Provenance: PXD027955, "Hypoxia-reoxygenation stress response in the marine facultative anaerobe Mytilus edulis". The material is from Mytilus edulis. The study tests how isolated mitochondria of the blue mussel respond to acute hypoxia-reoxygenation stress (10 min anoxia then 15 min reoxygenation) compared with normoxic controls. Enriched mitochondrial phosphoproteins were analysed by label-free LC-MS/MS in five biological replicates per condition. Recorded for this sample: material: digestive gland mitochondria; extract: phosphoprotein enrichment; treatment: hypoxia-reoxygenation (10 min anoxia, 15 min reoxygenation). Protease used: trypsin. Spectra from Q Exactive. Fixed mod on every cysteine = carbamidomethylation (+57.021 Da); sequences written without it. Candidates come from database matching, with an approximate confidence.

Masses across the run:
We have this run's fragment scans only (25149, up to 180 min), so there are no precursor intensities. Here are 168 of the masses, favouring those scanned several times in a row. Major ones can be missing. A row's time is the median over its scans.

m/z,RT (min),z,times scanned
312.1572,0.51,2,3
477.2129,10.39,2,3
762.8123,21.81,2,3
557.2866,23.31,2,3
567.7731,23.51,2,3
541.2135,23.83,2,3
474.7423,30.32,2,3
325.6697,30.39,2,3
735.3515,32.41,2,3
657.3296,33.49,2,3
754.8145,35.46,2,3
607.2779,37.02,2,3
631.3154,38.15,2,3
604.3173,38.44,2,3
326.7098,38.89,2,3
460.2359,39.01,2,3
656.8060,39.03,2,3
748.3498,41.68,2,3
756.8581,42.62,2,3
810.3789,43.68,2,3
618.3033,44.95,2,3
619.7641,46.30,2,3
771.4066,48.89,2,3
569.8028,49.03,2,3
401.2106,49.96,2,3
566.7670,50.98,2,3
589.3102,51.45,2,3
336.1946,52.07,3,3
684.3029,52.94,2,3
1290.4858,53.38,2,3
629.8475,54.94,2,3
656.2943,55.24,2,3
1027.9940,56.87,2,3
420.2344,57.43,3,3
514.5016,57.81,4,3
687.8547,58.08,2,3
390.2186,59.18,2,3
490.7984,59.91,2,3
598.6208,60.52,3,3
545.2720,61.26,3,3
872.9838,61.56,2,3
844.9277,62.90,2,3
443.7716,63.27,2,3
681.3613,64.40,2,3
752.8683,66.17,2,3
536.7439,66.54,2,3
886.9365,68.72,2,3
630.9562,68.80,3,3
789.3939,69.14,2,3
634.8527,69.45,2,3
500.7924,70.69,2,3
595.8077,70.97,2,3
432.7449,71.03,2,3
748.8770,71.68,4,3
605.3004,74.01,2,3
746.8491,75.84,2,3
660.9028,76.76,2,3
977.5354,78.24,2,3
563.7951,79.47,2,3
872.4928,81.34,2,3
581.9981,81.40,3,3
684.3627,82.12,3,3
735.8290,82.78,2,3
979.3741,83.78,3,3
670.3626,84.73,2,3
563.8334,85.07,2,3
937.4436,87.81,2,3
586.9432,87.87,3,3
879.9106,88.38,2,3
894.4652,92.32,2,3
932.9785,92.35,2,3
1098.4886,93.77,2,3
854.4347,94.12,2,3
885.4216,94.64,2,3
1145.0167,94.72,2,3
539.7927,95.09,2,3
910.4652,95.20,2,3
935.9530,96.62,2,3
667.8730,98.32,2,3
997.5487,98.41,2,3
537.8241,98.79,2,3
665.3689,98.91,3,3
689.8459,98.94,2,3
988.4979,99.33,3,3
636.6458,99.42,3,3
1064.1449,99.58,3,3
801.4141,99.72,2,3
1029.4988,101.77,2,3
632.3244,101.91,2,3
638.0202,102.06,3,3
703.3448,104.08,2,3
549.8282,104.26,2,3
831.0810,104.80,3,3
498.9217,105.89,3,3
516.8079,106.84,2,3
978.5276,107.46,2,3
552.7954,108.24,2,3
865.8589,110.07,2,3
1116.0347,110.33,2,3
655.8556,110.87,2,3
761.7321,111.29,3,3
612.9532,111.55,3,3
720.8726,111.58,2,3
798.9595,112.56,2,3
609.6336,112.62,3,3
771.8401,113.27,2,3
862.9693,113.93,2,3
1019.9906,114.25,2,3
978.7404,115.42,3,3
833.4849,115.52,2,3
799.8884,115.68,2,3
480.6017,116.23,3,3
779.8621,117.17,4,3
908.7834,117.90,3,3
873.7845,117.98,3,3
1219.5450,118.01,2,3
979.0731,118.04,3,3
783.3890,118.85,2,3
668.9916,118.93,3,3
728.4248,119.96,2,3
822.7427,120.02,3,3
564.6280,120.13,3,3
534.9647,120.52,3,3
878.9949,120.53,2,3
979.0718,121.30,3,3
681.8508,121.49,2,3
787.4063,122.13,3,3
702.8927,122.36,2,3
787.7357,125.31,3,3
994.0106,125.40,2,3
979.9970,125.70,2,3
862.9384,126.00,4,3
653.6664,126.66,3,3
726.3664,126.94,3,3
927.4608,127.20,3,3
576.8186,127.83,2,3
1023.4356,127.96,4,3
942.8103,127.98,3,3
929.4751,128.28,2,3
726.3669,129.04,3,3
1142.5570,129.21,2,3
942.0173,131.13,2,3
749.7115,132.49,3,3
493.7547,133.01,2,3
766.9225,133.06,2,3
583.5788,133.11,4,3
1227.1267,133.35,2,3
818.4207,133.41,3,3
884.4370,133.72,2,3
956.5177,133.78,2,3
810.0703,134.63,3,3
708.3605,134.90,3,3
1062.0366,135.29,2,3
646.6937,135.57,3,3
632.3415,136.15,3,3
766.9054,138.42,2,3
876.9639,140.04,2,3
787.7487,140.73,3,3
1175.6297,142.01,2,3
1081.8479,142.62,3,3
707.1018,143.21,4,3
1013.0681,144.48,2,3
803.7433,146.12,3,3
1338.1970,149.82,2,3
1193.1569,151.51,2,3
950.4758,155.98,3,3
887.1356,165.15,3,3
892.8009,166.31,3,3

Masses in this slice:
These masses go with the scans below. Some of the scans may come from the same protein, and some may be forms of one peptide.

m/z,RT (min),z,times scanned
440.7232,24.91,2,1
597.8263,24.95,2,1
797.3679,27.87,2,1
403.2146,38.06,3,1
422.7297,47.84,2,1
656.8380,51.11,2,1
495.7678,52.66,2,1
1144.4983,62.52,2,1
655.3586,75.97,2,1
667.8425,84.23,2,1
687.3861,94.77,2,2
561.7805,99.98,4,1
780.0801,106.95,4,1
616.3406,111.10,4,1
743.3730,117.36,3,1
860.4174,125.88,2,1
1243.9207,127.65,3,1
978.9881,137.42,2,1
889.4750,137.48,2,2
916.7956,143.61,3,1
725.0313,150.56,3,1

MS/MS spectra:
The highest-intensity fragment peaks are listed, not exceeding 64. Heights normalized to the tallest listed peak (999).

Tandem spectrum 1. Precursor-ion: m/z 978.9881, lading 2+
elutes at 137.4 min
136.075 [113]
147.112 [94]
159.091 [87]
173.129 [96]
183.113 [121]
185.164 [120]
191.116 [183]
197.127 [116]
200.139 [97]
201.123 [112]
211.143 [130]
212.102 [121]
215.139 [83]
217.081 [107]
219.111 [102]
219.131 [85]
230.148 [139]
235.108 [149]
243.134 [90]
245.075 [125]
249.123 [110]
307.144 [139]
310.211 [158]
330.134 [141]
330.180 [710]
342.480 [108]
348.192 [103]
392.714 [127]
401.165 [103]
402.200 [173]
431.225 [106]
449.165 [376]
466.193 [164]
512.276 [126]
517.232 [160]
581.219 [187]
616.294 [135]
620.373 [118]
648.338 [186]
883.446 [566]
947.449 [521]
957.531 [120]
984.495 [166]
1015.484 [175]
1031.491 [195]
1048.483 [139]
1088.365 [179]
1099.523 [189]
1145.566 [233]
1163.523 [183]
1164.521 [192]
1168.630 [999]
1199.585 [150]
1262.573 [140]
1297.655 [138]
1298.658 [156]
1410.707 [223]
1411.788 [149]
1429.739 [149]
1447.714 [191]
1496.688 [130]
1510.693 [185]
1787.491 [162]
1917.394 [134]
Annotated peaks: 147.112 [y(1)], 230.148 [y(2)-64], 235.108 [b(2)], 330.180 [b(3)-18], 348.192 [b(3)], 449.165 [y(4)-17], 466.193 [y(4)], 581.219 [y(5)], 616.294 [y(6)-64], 883.446 [y(9)-64], 947.449 [y(9)], 984.495 [y(10)-64], 1031.491 [y(10)-17], 1048.483 [y(10)], 1099.523 [y(11)-64], 1163.523 [y(11)], 1164.521 [y(11) isotope], 1262.573 [y(12)], 1510.693 [y(14)]
ID: FSLVTFVDTPGLVDGDM[Oxidation]K
Confidence: very high
Protein: Dynamin N-terminal domain-containing protein (MEDL_31692, A0A8S3SIR4)

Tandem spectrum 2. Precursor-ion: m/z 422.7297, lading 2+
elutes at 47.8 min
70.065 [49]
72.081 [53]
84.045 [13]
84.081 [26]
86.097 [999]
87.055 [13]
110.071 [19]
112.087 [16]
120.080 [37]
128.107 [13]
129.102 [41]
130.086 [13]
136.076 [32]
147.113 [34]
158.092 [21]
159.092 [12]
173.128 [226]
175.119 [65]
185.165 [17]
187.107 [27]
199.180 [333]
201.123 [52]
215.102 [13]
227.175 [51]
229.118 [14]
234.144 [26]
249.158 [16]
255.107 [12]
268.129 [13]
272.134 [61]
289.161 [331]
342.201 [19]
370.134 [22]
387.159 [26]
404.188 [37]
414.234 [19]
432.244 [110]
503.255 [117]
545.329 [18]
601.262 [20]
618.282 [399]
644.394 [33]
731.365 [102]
Annotated peaks: 72.081 [immonium V], 86.097 [immonium L/I], 87.055 [immonium N], 112.087 [immonium R-17], 158.092 [y(1)-17], 175.119 [y(1)], 187.107 [int. DV-28], 199.180 [a(2)], 201.123 [int. LD-28], 215.102 [int. DV], 227.175 [b(2)], 229.118 [int. LD], 272.134 [y(2)-17], 289.161 [y(2)], 342.201 [b(3)], 387.159 [y(3)-17], 404.188 [y(3)], 503.255 [y(4)], 601.262 [y(5)-17], 618.282 [y(5)], 731.365 [y(6)]
ID: LLDVDNR
Confidence: very high
Protein: Cytochrome c oxidase subunit 2 (COII, Q00227)

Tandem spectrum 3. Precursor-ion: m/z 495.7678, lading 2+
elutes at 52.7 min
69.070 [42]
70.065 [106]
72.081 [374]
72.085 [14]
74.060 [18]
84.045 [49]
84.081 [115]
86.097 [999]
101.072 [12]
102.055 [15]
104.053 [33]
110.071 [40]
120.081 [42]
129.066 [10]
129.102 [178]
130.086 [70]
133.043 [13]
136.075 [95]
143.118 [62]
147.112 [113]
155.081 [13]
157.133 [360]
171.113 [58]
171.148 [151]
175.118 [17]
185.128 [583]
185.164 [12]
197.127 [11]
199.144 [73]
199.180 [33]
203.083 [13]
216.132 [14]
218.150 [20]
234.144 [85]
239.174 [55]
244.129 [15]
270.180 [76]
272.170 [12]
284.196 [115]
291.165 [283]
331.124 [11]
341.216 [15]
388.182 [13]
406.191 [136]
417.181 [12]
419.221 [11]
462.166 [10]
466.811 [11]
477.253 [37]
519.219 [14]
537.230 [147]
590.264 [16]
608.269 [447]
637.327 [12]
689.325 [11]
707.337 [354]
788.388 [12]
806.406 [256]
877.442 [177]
Annotated peaks: 72.081 [immonium V], 84.081 [immonium K-17], 86.097 [immonium L/I], 104.053 [immonium M], 129.102 [y(1)-18], 130.086 [y(1)-17], 143.118 [int. AV-28], 147.112 [y(1)], 157.133 [a(2)], 171.113 [int. AV], 171.148 [int. VV-28], 185.128 [b(2)], 199.144 [int. VV], 203.083 [int. AM], 216.132 [y(2)-18], 234.144 [y(2)], 270.180 [int. AVV], 284.196 [b(3)], 291.165 [y(3)], 341.216 [int. AVVA], 388.182 [y(4)-18], 406.191 [y(4)], 417.181 [int. VAMD], 519.219 [y(5)-18], 537.230 [y(5)], 590.264 [y(6)-18], 608.269 [y(6)], 689.325 [y(7)-18], 707.337 [y(7)], 788.388 [y(8)-18], 806.406 [y(8)], 877.442 [y(9)]
ID: IAVVAMDGSK
Confidence: very high
Protein: UspA domain-containing protein (MEDL_60916, A0A8S3UYX3)

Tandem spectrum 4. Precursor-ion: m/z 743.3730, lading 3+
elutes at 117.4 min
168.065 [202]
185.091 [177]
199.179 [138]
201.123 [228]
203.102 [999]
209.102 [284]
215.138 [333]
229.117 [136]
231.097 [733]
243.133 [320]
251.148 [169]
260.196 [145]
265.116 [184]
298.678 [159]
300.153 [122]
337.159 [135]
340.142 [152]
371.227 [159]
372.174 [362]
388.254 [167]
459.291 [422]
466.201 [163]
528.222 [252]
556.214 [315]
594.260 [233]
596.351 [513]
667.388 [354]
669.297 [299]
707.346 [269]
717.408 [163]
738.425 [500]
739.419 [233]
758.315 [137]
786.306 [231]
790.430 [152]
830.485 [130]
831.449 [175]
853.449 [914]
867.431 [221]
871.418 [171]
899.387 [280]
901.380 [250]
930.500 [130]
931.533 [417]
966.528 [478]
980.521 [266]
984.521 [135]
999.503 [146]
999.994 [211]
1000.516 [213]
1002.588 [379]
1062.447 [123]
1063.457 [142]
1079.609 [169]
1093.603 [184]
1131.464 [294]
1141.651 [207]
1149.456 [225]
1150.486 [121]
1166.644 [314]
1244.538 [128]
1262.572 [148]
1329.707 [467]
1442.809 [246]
Annotated peaks: 201.123 [int. SL], 203.102 [a(2)], 209.102 [int. AH], 229.117 [int. LD], 231.097 [b(2)], 251.148 [int. HL], 260.196 [y(2)], 298.678 [y(5)^2+], 300.153 [int. LDA], 337.159 [int. HAQ], 340.142 [int. MAH], 371.227 [y(3)-17], 388.254 [y(3)], 459.291 [y(4)], 596.351 [y(5)], 667.388 [y(6)], 738.425 [y(7)], 758.315 [a(7)], 786.306 [b(7)], 790.430 [y(14)^2+], 853.449 [y(8)], 899.387 [b(8)], 966.528 [y(9)], 999.503 [y(18)^2+], 1062.447 [b(9)], 1063.457 [b(9) isotope], 1079.609 [y(10)], 1131.464 [b(10)-18], 1166.644 [y(11)], 1244.538 [b(11)-18], 1262.572 [b(11)], 1329.707 [y(12)], 1442.809 [y(13)]
ID: TESEMAHLYSLLDAAHAQLK
Confidence: very high
Protein: TOM70 (MEDL_47687, A0A8S3U2T2)

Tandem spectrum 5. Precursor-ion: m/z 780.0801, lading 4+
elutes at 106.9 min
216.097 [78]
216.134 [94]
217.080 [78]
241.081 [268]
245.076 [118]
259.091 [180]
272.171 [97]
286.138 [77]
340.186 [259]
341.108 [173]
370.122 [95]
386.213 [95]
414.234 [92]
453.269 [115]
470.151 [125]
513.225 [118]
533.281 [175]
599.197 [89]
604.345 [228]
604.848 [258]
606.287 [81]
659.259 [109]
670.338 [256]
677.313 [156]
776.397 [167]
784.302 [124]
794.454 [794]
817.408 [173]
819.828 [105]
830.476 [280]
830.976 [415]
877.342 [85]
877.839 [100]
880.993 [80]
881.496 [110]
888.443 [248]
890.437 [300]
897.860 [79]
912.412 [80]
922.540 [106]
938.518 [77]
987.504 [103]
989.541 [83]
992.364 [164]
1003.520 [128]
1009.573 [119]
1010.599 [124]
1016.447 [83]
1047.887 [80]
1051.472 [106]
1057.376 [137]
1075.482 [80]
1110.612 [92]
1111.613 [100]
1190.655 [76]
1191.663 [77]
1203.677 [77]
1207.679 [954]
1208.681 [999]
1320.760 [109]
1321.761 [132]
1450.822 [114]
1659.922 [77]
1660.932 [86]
Annotated peaks: no assignments
ID: no confident match

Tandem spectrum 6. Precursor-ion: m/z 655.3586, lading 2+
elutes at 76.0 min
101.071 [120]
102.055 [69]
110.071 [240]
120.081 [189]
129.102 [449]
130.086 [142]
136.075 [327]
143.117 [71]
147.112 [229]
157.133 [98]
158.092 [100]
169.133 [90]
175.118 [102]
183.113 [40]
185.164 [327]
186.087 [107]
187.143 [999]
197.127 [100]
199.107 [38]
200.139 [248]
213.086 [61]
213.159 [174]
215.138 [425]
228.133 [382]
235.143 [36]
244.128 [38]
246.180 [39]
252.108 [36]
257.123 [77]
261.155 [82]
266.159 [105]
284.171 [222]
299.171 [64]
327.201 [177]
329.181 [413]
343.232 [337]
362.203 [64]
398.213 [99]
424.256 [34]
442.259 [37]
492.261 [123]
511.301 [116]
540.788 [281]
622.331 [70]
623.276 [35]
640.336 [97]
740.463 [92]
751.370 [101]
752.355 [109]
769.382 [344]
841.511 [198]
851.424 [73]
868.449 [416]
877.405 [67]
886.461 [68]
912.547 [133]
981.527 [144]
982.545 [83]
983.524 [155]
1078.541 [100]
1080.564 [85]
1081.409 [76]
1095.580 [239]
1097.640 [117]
Annotated peaks: 102.055 [immonium E], 110.071 [immonium H], 129.102 [y(1)-18], 130.086 [y(1)-17], 147.112 [y(1)], 185.164 [int. LV-28], 187.143 [a(2)], 197.127 [b(2)-18], 200.139 [int. LN-28], 213.159 [int. LV], 215.138 [b(2)], 228.133 [int. LN], 252.108 [int. NH], 266.159 [y(2)-18], 284.171 [y(2)], 327.201 [int. NLV], 329.181 [b(3)], 398.213 [y(3)], 424.256 [b(4)-18], 511.301 [y(4)], 622.331 [y(5)-18], 640.336 [y(5)], 751.370 [y(6)-18], 752.355 [y(6)-17], 769.382 [y(6)], 851.424 [y(7)-17], 868.449 [y(7)], 981.527 [y(8)], 1078.541 [y(9)-17], 1095.580 [y(9)]
ID: TLNLVEELNHK
Confidence: very high
Protein: Dynamin N-terminal domain-containing protein (MEDL_31692, A0A8S3SIR4)

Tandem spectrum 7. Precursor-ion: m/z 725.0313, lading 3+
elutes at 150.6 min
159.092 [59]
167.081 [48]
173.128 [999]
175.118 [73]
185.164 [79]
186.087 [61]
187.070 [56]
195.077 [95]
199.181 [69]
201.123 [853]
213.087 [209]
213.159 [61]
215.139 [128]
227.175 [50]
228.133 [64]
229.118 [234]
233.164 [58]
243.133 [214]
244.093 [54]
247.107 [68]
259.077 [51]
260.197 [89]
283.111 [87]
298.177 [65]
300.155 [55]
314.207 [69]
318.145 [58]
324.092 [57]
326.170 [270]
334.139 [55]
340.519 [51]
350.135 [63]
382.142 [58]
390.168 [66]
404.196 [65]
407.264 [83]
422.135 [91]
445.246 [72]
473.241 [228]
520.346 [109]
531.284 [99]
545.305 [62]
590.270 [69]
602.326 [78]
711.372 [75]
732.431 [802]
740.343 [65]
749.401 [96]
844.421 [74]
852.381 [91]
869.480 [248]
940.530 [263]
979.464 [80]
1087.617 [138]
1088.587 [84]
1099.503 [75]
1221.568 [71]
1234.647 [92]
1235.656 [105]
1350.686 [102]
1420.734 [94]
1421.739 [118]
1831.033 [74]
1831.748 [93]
Annotated peaks: 173.128 [a(2)], 187.070 [int. AD], 199.181 [int. LL-28], 201.123 [b(2)], 213.087 [int. PD], 215.139 [int. LE-28], 227.175 [int. LL], 229.118 [int. DL], 243.133 [int. LE], 260.197 [y(2)], 314.207 [b(3)], 326.170 [int. PDL], 334.139 [int. ADF], 350.135 [int. YAD], 382.142 [int. M[Oxidation]YA], 390.168 [int. LEM[Oxidation]], 407.264 [y(3)], 473.241 [int. PDLF], 520.346 [y(4)], 732.431 [y(6)], 869.480 [y(7)], 940.530 [y(8)], 1234.647 [y(10)], 1235.656 [y(10) isotope], 1420.734 [y(12)], 1421.739 [y(12) isotope]
ID: SLLEM[Oxidation]YADFFAHPDLFLK
Confidence: high
Protein: Oxysterol-binding protein (MEDL_12000, A0A8S3QKK4)

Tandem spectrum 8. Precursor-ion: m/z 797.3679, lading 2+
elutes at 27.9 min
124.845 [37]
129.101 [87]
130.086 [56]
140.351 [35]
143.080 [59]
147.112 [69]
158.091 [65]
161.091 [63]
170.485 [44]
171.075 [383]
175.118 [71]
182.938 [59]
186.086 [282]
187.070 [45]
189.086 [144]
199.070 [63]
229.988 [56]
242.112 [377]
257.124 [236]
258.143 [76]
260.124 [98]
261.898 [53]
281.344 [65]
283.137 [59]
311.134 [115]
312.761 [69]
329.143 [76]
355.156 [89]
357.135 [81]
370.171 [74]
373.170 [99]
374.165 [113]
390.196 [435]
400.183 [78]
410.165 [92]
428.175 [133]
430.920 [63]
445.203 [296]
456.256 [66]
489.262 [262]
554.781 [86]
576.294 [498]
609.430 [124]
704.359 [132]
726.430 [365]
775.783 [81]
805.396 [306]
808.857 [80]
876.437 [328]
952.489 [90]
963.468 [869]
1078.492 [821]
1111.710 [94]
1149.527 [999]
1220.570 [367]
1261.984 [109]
Annotated peaks: 129.101 [y(1)-18], 130.086 [y(1)-17], 143.080 [int. AA], 147.112 [y(1)], 158.091 [int. AN-28], 161.091 [a(2)], 171.075 [b(2)-18], 186.086 [int. AN], 187.070 [int. AD], 189.086 [b(2)], 242.112 [b(3)-18], 257.124 [int. ANA], 258.143 [y(2)-18], 260.124 [b(3)], 357.135 [b(4)-17], 373.170 [y(3)-17], 374.165 [b(4)], 390.196 [y(3)], 428.175 [b(5)-17], 445.203 [b(5)], 489.262 [y(4)], 576.294 [y(5)], 704.359 [y(6)], 805.396 [y(7)], 876.437 [y(8)], 963.468 [y(9)], 1078.492 [y(10)], 1149.527 [y(11)], 1220.570 [y(12)]
ID: TSANAADSATQSVNEK
Confidence: very high
Protein: Dynamin N-terminal domain-containing protein (MEDL_31692, A0A8S3SIR4)

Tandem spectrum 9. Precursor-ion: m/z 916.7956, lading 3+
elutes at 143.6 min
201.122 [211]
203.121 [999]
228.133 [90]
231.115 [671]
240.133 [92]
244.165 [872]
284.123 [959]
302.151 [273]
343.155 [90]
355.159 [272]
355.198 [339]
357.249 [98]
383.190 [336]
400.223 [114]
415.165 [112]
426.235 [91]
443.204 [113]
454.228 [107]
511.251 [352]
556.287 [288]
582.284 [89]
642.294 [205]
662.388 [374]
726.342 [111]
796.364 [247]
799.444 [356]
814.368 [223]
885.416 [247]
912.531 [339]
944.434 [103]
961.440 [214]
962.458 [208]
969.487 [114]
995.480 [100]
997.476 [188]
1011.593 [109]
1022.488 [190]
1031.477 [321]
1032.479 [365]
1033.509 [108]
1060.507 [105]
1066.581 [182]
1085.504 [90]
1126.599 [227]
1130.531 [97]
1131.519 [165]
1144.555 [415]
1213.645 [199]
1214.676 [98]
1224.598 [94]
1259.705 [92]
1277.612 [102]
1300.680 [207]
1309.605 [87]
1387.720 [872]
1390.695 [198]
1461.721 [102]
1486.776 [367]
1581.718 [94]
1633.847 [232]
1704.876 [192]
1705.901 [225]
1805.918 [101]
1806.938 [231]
Annotated peaks: 203.121 [a(2)], 228.133 [int. VQ], 231.115 [b(2)], 240.133 [int. APA], 244.165 [y(2)], 284.123 [int. PAD], 302.151 [b(3)], 355.159 [int. APAD], 357.249 [y(3)], 383.190 [int. PADV], 400.223 [y(7)^2+], 443.204 [int. HSFA], 511.251 [int. PADVQ], 662.388 [y(6)], 799.444 [y(7)], 912.531 [y(8)], 1011.593 [y(9)], 1126.599 [y(10)], 1213.645 [y(11)], 1300.680 [y(12)], 1387.720 [y(13)], 1486.776 [y(14)], 1633.847 [y(15)], 1704.876 [y(16)], 1805.918 [y(17)]
ID: MVAPADVQMTAFVSSSDVLHSFALPK
Confidence: very high
Protein: Cytochrome c oxidase subunit 2 (COII, Q00227)

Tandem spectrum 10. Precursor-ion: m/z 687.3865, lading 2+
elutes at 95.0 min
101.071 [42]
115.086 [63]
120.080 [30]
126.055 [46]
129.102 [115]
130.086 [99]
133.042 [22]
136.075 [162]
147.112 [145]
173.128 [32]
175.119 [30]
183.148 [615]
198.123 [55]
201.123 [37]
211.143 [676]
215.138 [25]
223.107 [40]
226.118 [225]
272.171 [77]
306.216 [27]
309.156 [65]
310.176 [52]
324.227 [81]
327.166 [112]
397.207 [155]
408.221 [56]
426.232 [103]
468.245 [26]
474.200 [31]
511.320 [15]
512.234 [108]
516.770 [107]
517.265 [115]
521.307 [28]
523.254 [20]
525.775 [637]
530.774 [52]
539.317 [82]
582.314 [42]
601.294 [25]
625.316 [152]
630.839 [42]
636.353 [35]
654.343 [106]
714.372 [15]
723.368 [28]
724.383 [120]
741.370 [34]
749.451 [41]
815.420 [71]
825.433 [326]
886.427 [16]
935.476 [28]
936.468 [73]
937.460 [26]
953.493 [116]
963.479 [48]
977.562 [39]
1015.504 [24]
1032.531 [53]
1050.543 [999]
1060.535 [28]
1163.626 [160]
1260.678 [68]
Annotated peaks: 101.071 [immonium Q], 129.102 [y(1)-18], 130.086 [y(1)-17], 136.075 [immonium Y], 147.112 [y(1)], 173.128 [int. TV-28], 183.148 [a(2)], 198.123 [int. PQ-28], 201.123 [int. TV], 211.143 [b(2)], 226.118 [int. PQ], 306.216 [b(3)-18], 309.156 [int. PQT-18], 310.176 [y(2)], 324.227 [b(3)], 327.166 [int. PQT], 397.207 [y(3)], 426.232 [int. PQTV], 468.245 [y(8)-18^2+], 512.234 [y(4)], 516.770 [y(9)-18^2+], 517.265 [y(9)-17^2+], 525.775 [y(9)^2+], 539.317 [int. PQTVI], 582.314 [y(10)^2+], 625.316 [y(5)], 630.839 [y(11)^2+], 654.343 [int. PQTVID], 724.383 [y(6)], 749.451 [b(7)], 825.433 [y(7)], 935.476 [y(8)-18], 936.468 [y(8)-17], 953.493 [y(8)], 977.562 [b(9)], 1032.531 [y(9)-18], 1050.543 [y(9)], 1163.626 [y(10)], 1260.678 [y(11)]
ID: IPLPQTVIDSYK
Confidence: very high
Protein: TOM70 (MEDL_47687, A0A8S3U2T2)

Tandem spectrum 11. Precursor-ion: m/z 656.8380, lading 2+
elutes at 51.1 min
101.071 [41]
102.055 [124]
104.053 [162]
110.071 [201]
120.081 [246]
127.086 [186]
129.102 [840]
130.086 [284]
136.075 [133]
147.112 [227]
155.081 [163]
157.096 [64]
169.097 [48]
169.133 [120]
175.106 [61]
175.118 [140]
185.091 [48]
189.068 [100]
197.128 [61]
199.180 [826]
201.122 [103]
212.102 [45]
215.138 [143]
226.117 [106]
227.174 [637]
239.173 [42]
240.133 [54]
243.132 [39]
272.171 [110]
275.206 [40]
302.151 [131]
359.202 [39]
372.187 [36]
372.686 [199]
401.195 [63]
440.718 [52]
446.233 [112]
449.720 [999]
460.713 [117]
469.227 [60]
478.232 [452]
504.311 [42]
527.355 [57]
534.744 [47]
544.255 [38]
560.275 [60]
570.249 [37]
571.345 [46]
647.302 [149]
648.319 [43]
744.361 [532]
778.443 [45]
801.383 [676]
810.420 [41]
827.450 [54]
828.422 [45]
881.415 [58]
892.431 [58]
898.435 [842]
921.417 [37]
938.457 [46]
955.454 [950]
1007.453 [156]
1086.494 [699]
Annotated peaks: 104.053 [immonium M], 127.086 [int. GP-28], 155.081 [int. GP], 157.096 [int. PS-28], 175.118 [y(1)], 185.091 [int. PS], 189.068 [int. MG], 199.180 [a(2)], 212.102 [int. GPG], 227.174 [b(2)], 272.171 [y(2)], 302.151 [int. LMG], 359.202 [y(3)], 372.686 [y(7)^2+], 401.195 [y(8)^2+], 440.718 [y(9)-18^2+], 446.233 [y(4)], 449.720 [y(9)^2+], 469.227 [y(10)-18^2+], 478.232 [y(10)^2+], 534.744 [y(11)-18^2+], 560.275 [y(5)], 570.249 [int. PSNSSP], 647.302 [y(6)], 648.319 [parent-17^2+], 744.361 [y(7)], 801.383 [y(8)], 881.415 [y(9)-17], 898.435 [y(9)], 955.454 [y(10)], 1086.494 [y(11)]
ID: LLMGPGPSNSSPR
Confidence: very high
Protein: AGXT (MEDL_35638, A0A8S3SLZ8)

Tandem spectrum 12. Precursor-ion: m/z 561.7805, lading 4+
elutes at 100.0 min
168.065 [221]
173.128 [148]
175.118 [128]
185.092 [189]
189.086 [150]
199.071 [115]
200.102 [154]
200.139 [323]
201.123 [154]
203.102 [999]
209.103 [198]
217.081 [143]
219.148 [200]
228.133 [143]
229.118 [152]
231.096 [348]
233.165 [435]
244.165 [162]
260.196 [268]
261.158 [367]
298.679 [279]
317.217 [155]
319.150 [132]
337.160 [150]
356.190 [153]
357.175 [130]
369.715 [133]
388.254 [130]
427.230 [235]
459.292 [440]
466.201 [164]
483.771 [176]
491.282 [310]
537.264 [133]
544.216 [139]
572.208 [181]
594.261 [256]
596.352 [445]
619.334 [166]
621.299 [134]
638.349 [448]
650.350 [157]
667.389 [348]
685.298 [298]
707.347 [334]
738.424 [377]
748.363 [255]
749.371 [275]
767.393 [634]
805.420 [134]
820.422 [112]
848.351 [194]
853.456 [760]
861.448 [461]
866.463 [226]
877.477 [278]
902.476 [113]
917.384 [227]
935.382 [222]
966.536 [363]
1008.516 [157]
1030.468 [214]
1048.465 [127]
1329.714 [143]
Against scan 4, the neutral mass is about 16.00 Da heavier. Shared peaks include that scan's y(4), y(5), y(5)^2+, y(6), y(7), y(8), y(9) and y(12).
Annotated peaks: 203.102 [a(2)], 231.096 [b(2)], 260.196 [y(2)], 298.679 [y(5)^2+], 337.160 [int. HAQ], 369.715 [y(7)^2+], 388.254 [y(3)], 427.230 [y(8)^2+], 459.292 [y(4)], 483.771 [y(9)^2+], 596.352 [y(5)], 667.389 [y(6)], 738.424 [y(7)], 853.456 [y(8)], 966.536 [y(9)], 1329.714 [y(12)]
ID: TESEM[Oxidation]AHLYSLLDAAHAQLK
Confidence: very high
Protein: TOM70 (MEDL_47687, A0A8S3U2T2)

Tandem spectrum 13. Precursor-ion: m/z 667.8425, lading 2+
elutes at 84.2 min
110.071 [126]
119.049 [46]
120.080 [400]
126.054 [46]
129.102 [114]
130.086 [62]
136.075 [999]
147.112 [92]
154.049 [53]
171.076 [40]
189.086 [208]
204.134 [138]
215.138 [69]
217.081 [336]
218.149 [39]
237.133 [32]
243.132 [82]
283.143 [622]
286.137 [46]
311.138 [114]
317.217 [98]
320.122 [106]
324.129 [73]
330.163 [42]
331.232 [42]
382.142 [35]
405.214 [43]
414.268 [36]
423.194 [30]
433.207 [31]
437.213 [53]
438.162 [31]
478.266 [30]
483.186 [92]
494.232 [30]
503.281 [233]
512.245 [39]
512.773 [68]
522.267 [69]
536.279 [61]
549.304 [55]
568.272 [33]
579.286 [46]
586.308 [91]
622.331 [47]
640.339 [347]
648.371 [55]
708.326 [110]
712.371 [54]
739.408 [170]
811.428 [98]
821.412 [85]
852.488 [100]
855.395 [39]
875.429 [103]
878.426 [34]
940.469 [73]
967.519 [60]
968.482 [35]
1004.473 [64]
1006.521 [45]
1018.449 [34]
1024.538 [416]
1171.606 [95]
Annotated peaks: 110.071 [immonium H], 120.080 [immonium F], 129.102 [y(1)-18], 130.086 [y(1)-17], 136.075 [immonium Y], 147.112 [y(1)], 204.134 [y(2)], 215.138 [int. EL-28], 237.133 [int. VH], 243.132 [int. EL], 283.143 [a(2)], 286.137 [int. GDI], 311.138 [b(2)], 317.217 [y(3)], 320.122 [int. FGD], 324.129 [int. HGE], 423.194 [int. VHGE], 433.207 [int. FGDI], 437.213 [int. HGEL], 483.186 [b(4)], 503.281 [y(5)], 512.773 [y(10)^2+], 586.308 [y(11)^2+], 622.331 [y(6)-18], 640.339 [y(6)], 739.408 [y(7)], 852.488 [y(8)], 967.519 [y(9)], 1006.521 [y(10)-18], 1024.538 [y(10)], 1171.606 [y(11)]
ID: YFGDIVHGELGK
Confidence: very high
Protein: Cytochrome c oxidase subunit 2 (COII, Q00227)

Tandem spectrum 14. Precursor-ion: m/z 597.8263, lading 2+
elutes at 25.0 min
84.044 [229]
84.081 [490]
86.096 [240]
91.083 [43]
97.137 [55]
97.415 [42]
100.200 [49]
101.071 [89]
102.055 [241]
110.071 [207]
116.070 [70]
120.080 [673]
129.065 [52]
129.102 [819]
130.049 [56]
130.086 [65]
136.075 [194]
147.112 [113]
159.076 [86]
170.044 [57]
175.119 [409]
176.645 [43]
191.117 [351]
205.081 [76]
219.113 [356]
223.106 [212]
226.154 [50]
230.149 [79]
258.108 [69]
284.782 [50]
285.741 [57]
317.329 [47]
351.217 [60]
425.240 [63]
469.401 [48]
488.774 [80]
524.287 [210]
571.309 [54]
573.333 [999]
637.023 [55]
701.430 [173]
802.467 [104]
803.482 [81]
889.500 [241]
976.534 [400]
Annotated peaks: 84.081 [immonium K-17], 86.096 [immonium L/I], 120.080 [immonium F], 159.076 [int. AS], 175.119 [y(1)], 191.117 [a(2)], 219.113 [b(2)], 226.154 [int. KP], 230.149 [int. TK], 351.217 [y(6)^2+], 488.774 [y(9)^2+], 524.287 [y(10)^2+], 573.333 [y(5)], 701.430 [y(6)], 802.467 [y(7)], 889.500 [y(8)], 976.534 [y(9)]
ID: FASSTKPTLSR
Confidence: very high
Protein: Dynamin N-terminal domain-containing protein (MEDL_31692, A0A8S3SIR4)

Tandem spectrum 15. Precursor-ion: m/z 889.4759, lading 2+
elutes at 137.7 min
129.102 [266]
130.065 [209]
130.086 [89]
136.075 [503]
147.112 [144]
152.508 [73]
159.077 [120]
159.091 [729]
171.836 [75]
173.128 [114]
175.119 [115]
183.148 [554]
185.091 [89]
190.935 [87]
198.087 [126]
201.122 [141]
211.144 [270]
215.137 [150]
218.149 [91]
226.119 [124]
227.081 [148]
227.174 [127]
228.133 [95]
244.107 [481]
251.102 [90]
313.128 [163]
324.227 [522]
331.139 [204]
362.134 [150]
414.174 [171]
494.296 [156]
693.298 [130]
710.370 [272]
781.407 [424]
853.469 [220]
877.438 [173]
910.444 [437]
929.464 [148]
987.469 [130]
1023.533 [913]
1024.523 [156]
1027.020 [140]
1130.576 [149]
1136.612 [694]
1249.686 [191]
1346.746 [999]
Annotated peaks: no assignments
ID: unknown

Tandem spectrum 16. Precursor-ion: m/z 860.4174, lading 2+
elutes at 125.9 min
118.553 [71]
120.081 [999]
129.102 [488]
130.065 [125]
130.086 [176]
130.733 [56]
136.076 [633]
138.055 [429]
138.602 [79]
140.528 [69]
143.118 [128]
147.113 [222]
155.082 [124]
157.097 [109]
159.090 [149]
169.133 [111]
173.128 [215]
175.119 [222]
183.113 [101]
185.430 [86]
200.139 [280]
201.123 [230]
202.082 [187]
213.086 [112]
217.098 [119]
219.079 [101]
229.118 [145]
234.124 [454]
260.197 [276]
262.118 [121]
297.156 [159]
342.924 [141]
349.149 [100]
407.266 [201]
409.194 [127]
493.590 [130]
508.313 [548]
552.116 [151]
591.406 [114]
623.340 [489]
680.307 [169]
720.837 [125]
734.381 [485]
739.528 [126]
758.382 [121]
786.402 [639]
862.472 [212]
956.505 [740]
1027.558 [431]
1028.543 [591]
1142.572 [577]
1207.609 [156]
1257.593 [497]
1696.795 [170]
Annotated peaks: no assignments
ID: no confident match

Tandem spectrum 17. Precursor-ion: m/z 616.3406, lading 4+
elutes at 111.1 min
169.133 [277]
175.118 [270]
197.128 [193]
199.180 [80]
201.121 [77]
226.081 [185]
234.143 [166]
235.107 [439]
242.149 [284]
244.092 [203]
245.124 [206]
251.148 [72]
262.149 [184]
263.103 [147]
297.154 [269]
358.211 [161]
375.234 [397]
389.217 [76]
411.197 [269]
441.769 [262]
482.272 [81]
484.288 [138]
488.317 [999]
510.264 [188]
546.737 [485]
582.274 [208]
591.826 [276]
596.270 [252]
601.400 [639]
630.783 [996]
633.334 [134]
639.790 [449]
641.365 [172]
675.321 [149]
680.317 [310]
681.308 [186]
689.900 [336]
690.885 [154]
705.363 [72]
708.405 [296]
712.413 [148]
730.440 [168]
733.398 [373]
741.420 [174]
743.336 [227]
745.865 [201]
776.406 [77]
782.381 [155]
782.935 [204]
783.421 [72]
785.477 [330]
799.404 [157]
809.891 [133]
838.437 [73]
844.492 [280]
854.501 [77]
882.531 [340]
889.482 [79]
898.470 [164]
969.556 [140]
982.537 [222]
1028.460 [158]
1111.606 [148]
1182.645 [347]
Annotated peaks: 234.143 [y(2)], 242.149 [b(3)], 297.154 [int. PAQ], 358.211 [int. IFP], 389.217 [b(4)], 411.197 [int. PAQN], 484.288 [y(4)], 510.264 [int. PAQNV], 591.826 [y(10)^2+], 641.365 [y(11)^2+], 733.398 [y(13)^2+], 741.420 [y(6)], 782.381 [b(8)-17], 782.935 [y(14)^2+], 799.404 [b(8)], 854.501 [y(7)], 889.482 [y(16)^2+], 898.470 [b(9)], 1111.606 [y(9)], 1182.645 [y(10)]
ID: AGIFPAQNVVSPVAEQLKEHLSK
Confidence: very high
Protein: Zinc finger protein-like 1,Zinc finger protein-like 1 homolog (MEDL_53129, A0A8S3UBA1)

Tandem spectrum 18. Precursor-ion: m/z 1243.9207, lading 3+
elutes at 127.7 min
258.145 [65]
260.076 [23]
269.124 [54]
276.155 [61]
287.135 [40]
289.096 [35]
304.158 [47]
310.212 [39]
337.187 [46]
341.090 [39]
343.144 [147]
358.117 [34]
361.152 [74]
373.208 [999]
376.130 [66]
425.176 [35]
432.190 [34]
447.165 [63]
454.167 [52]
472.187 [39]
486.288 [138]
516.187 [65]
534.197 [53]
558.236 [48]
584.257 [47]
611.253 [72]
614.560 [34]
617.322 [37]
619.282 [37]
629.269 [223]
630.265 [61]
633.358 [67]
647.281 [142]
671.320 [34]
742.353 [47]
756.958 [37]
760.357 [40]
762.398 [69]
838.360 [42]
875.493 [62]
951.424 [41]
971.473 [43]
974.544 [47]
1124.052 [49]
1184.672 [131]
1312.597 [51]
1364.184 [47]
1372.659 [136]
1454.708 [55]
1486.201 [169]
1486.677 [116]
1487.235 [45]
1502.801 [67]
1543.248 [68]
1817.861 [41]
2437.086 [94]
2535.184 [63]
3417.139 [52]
Annotated peaks: 258.145 [y(2)-18], 269.124 [b(3)-18], 276.155 [y(2)], 287.135 [b(3)], 289.096 [int. QC], 310.212 [int. PIV], 343.144 [int. CSI-18], 358.117 [int. SQC-18], 361.152 [int. CSI], 373.208 [y(3)], 376.130 [int. SQC], 447.165 [b(4)], 486.288 [y(4)], 516.187 [b(5)-18], 534.197 [b(5)], 619.282 [a(6)], 629.269 [b(6)-18], 630.265 [b(6)-17], 633.358 [y(5)], 647.281 [b(6)], 742.353 [b(7)-18], 760.357 [b(7)], 762.398 [y(6)], 875.493 [y(7)], 974.544 [y(8)], 1184.672 [y(10)]
ID: ASQCSIIYGQCSEICGVNHSFM[Oxidation]PIVIEFIPEK
Confidence: high
Protein: Cytochrome c oxidase subunit 2 (COII, Q00227)

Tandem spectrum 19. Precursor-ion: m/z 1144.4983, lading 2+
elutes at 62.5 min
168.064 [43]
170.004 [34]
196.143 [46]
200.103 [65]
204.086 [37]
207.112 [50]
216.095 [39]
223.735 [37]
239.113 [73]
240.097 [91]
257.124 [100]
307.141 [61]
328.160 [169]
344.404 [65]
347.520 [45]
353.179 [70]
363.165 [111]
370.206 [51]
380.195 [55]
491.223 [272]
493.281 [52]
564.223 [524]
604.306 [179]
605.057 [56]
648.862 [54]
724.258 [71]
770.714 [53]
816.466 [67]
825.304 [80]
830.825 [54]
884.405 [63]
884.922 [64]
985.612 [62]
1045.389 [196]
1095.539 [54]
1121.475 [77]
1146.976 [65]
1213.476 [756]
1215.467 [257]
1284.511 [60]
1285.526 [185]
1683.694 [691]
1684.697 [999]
Annotated peaks: 200.103 [int. AQ], 207.112 [a(2)], 257.124 [int. QQ], 307.141 [y(2)], 328.160 [int. AQQ], 363.165 [b(3)], 370.206 [int. QQL], 491.223 [b(4)], 564.223 [y(4)], 604.306 [b(5)], 724.258 [y(5)], 825.304 [y(6)], 1045.389 [y(8)], 1213.476 [y(10)], 1284.511 [y(11)], 1683.694 [y(15)], 1684.697 [y(15) isotope]
ID: YAQQLPSNTAPAGYTCPCCK picked at isotope +1
Confidence: high
Protein: Zinc finger protein-like 1,Zinc finger protein-like 1 homolog (MEDL_53129, A0A8S3UBA1)

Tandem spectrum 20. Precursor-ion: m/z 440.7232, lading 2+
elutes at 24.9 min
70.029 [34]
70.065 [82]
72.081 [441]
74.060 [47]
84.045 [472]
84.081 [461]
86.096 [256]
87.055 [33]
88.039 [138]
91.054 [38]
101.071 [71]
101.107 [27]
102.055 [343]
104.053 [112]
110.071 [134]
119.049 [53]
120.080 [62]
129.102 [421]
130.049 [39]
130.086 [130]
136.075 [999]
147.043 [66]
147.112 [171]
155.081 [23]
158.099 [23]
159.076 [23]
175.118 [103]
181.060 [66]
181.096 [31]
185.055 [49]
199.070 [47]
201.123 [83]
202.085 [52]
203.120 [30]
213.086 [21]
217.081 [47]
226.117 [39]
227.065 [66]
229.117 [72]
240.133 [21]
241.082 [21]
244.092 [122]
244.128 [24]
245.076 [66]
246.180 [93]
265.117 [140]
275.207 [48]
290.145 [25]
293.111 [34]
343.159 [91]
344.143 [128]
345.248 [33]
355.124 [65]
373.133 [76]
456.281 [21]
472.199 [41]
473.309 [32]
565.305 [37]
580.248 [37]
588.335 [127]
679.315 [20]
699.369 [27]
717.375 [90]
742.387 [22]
Annotated peaks: 72.081 [immonium V], 84.045 [immonium E-18], 84.081 [immonium K-17], 88.039 [immonium D], 101.071 [immonium Q], 101.107 [immonium K], 102.055 [a(1)], 129.102 [y(1)-18], 130.086 [y(1)-17], 136.075 [immonium Y], 147.112 [y(1)], 246.180 [y(2)], 265.117 [a(2)], 293.111 [b(2)], 343.159 [int. QDV], 345.248 [y(3)], 588.335 [y(5)]
ID: EYQDVVK
Confidence: moderate
Other candidates: YEQDVVK, very low
Protein: Poly [ADP-ribose] polymerase (MEDL_56043, A0A8S3UDH1), if the peptide is right

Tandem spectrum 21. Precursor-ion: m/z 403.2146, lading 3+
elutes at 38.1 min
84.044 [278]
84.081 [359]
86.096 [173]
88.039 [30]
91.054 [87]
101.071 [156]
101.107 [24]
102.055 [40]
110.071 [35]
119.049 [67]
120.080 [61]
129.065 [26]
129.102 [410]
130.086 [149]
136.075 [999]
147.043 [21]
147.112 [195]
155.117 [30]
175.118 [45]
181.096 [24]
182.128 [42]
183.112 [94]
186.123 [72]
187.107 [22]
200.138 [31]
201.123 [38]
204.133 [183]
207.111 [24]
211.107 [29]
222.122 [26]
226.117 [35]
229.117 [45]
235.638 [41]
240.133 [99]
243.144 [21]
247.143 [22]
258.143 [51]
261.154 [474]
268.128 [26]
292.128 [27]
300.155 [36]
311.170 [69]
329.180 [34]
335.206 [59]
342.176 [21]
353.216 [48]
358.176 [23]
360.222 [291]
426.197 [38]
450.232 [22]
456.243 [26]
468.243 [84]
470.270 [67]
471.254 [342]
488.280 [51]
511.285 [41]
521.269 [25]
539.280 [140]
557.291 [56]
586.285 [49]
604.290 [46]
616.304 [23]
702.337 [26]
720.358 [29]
Annotated peaks: 84.044 [immonium E-18], 84.081 [immonium K-17], 86.096 [immonium L/I], 88.039 [immonium D], 101.071 [immonium Q], 101.107 [immonium K], 102.055 [a(1)], 129.102 [y(1)-18], 130.086 [y(1)-17], 136.075 [immonium Y], 147.112 [y(1)], 186.123 [y(2)-18], 187.107 [y(2)-17], 201.123 [int. LD-28], 204.133 [y(2)], 229.117 [int. LD], 240.133 [b(2)-18], 243.144 [y(3)-18], 258.143 [b(2)], 261.154 [y(3)], 292.128 [int. YQ], 300.155 [int. LDA], 342.176 [int. QVGG], 353.216 [b(3)-18], 360.222 [y(4)], 468.243 [b(4)-18], 471.254 [y(5)-17], 488.280 [y(5)], 539.280 [b(5)-18], 557.291 [b(5)], 702.337 [b(6)-18], 720.358 [b(6)]
ID: EKLDAYQVGGK
Confidence: very high
Protein: UspA domain-containing protein (MEDL_60916, A0A8S3UYX3)

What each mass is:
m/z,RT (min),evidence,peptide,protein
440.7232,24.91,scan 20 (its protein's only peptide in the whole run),EYQDVVK (uncertain),"Poly [ADP-ribose] polymerase (A0A8S3UDH1), if the peptide is right (rests on one peptide)"
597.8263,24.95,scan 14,FASSTKPTLSR,Dynamin N-terminal domain-containing protein (A0A8S3SIR4)
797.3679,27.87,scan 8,TSANAADSATQSVNEK,Dynamin N-terminal domain-containing protein (A0A8S3SIR4)
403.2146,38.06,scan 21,EKLDAYQVGGK,UspA domain-containing protein (A0A8S3UYX3)
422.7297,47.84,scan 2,LLDVDNR,COII
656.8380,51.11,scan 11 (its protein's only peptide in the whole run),LLMGPGPSNSSPR,AGXT (A0A8S3SLZ8) (rests on one peptide)
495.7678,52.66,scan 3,IAVVAMDGSK,UspA domain-containing protein (A0A8S3UYX3)
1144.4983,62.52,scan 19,YAQQLPSNTAPAGYTCPCCK picked at isotope +1,"Zinc finger protein-like 1,Zinc finger protein-like 1 homolog (A0A8S3UBA1)"
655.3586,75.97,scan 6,TLNLVEELNHK,Dynamin N-terminal domain-containing protein (A0A8S3SIR4)
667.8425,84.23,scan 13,YFGDIVHGELGK,COII
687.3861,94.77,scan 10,IPLPQTVIDSYK,TOM70 (A0A8S3U2T2)
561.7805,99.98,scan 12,TESEM[Oxidation]AHLYSLLDAAHAQLK,TOM70 (A0A8S3U2T2)
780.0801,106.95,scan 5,unassigned,-
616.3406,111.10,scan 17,AGIFPAQNVVSPVAEQLKEHLSK,"Zinc finger protein-like 1,Zinc finger protein-like 1 homolog (A0A8S3UBA1)"
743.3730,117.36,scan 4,TESEMAHLYSLLDAAHAQLK,TOM70 (A0A8S3U2T2)
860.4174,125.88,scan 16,unassigned,-
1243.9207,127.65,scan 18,ASQCSIIYGQCSEICGVNHSFM[Oxidation]PIVIEFIPEK,COII
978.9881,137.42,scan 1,FSLVTFVDTPGLVDGDM[Oxidation]K,Dynamin N-terminal domain-containing protein (A0A8S3SIR4)
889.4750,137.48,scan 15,unassigned,-
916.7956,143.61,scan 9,MVAPADVQMTAFVSSSDVLHSFALPK,COII
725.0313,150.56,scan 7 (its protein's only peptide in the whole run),SLLEM[Oxidation]YADFFAHPDLFLK,Oxysterol-binding protein (A0A8S3QKK4) (rests on one peptide)

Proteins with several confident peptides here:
- Scans 1, 6, 8 and 14: 4 peptides of Dynamin N-terminal domain-containing protein (MEDL_31692, A0A8S3SIR4). These scans cover residues 9-24, 143-160, 194-204 and 376-386 of its 432 residues.
- Scans 2, 9, 13 and 18: 4 peptides of Cytochrome c oxidase subunit 2 (COII, Q00227). These scans cover residues 8-19, 150-182 and 201-232 of its 242 residues.
- Scans 3 and 21: 2 peptides of UspA domain-containing protein (MEDL_60916, A0A8S3UYX3). These scans cover residues 11-20 and 86-96 of its 156 residues.
- Scans 4, 10 and 12: 2 peptides of TOM70 (MEDL_47687, A0A8S3U2T2). These scans cover residues 256-267 and 378-397 of its 415 residues.
- Scans 17 and 19: 2 peptides of Zinc finger protein-like 1,Zinc finger protein-like 1 homolog (MEDL_53129, A0A8S3UBA1). These scans cover residues 85-127 of its 286 residues.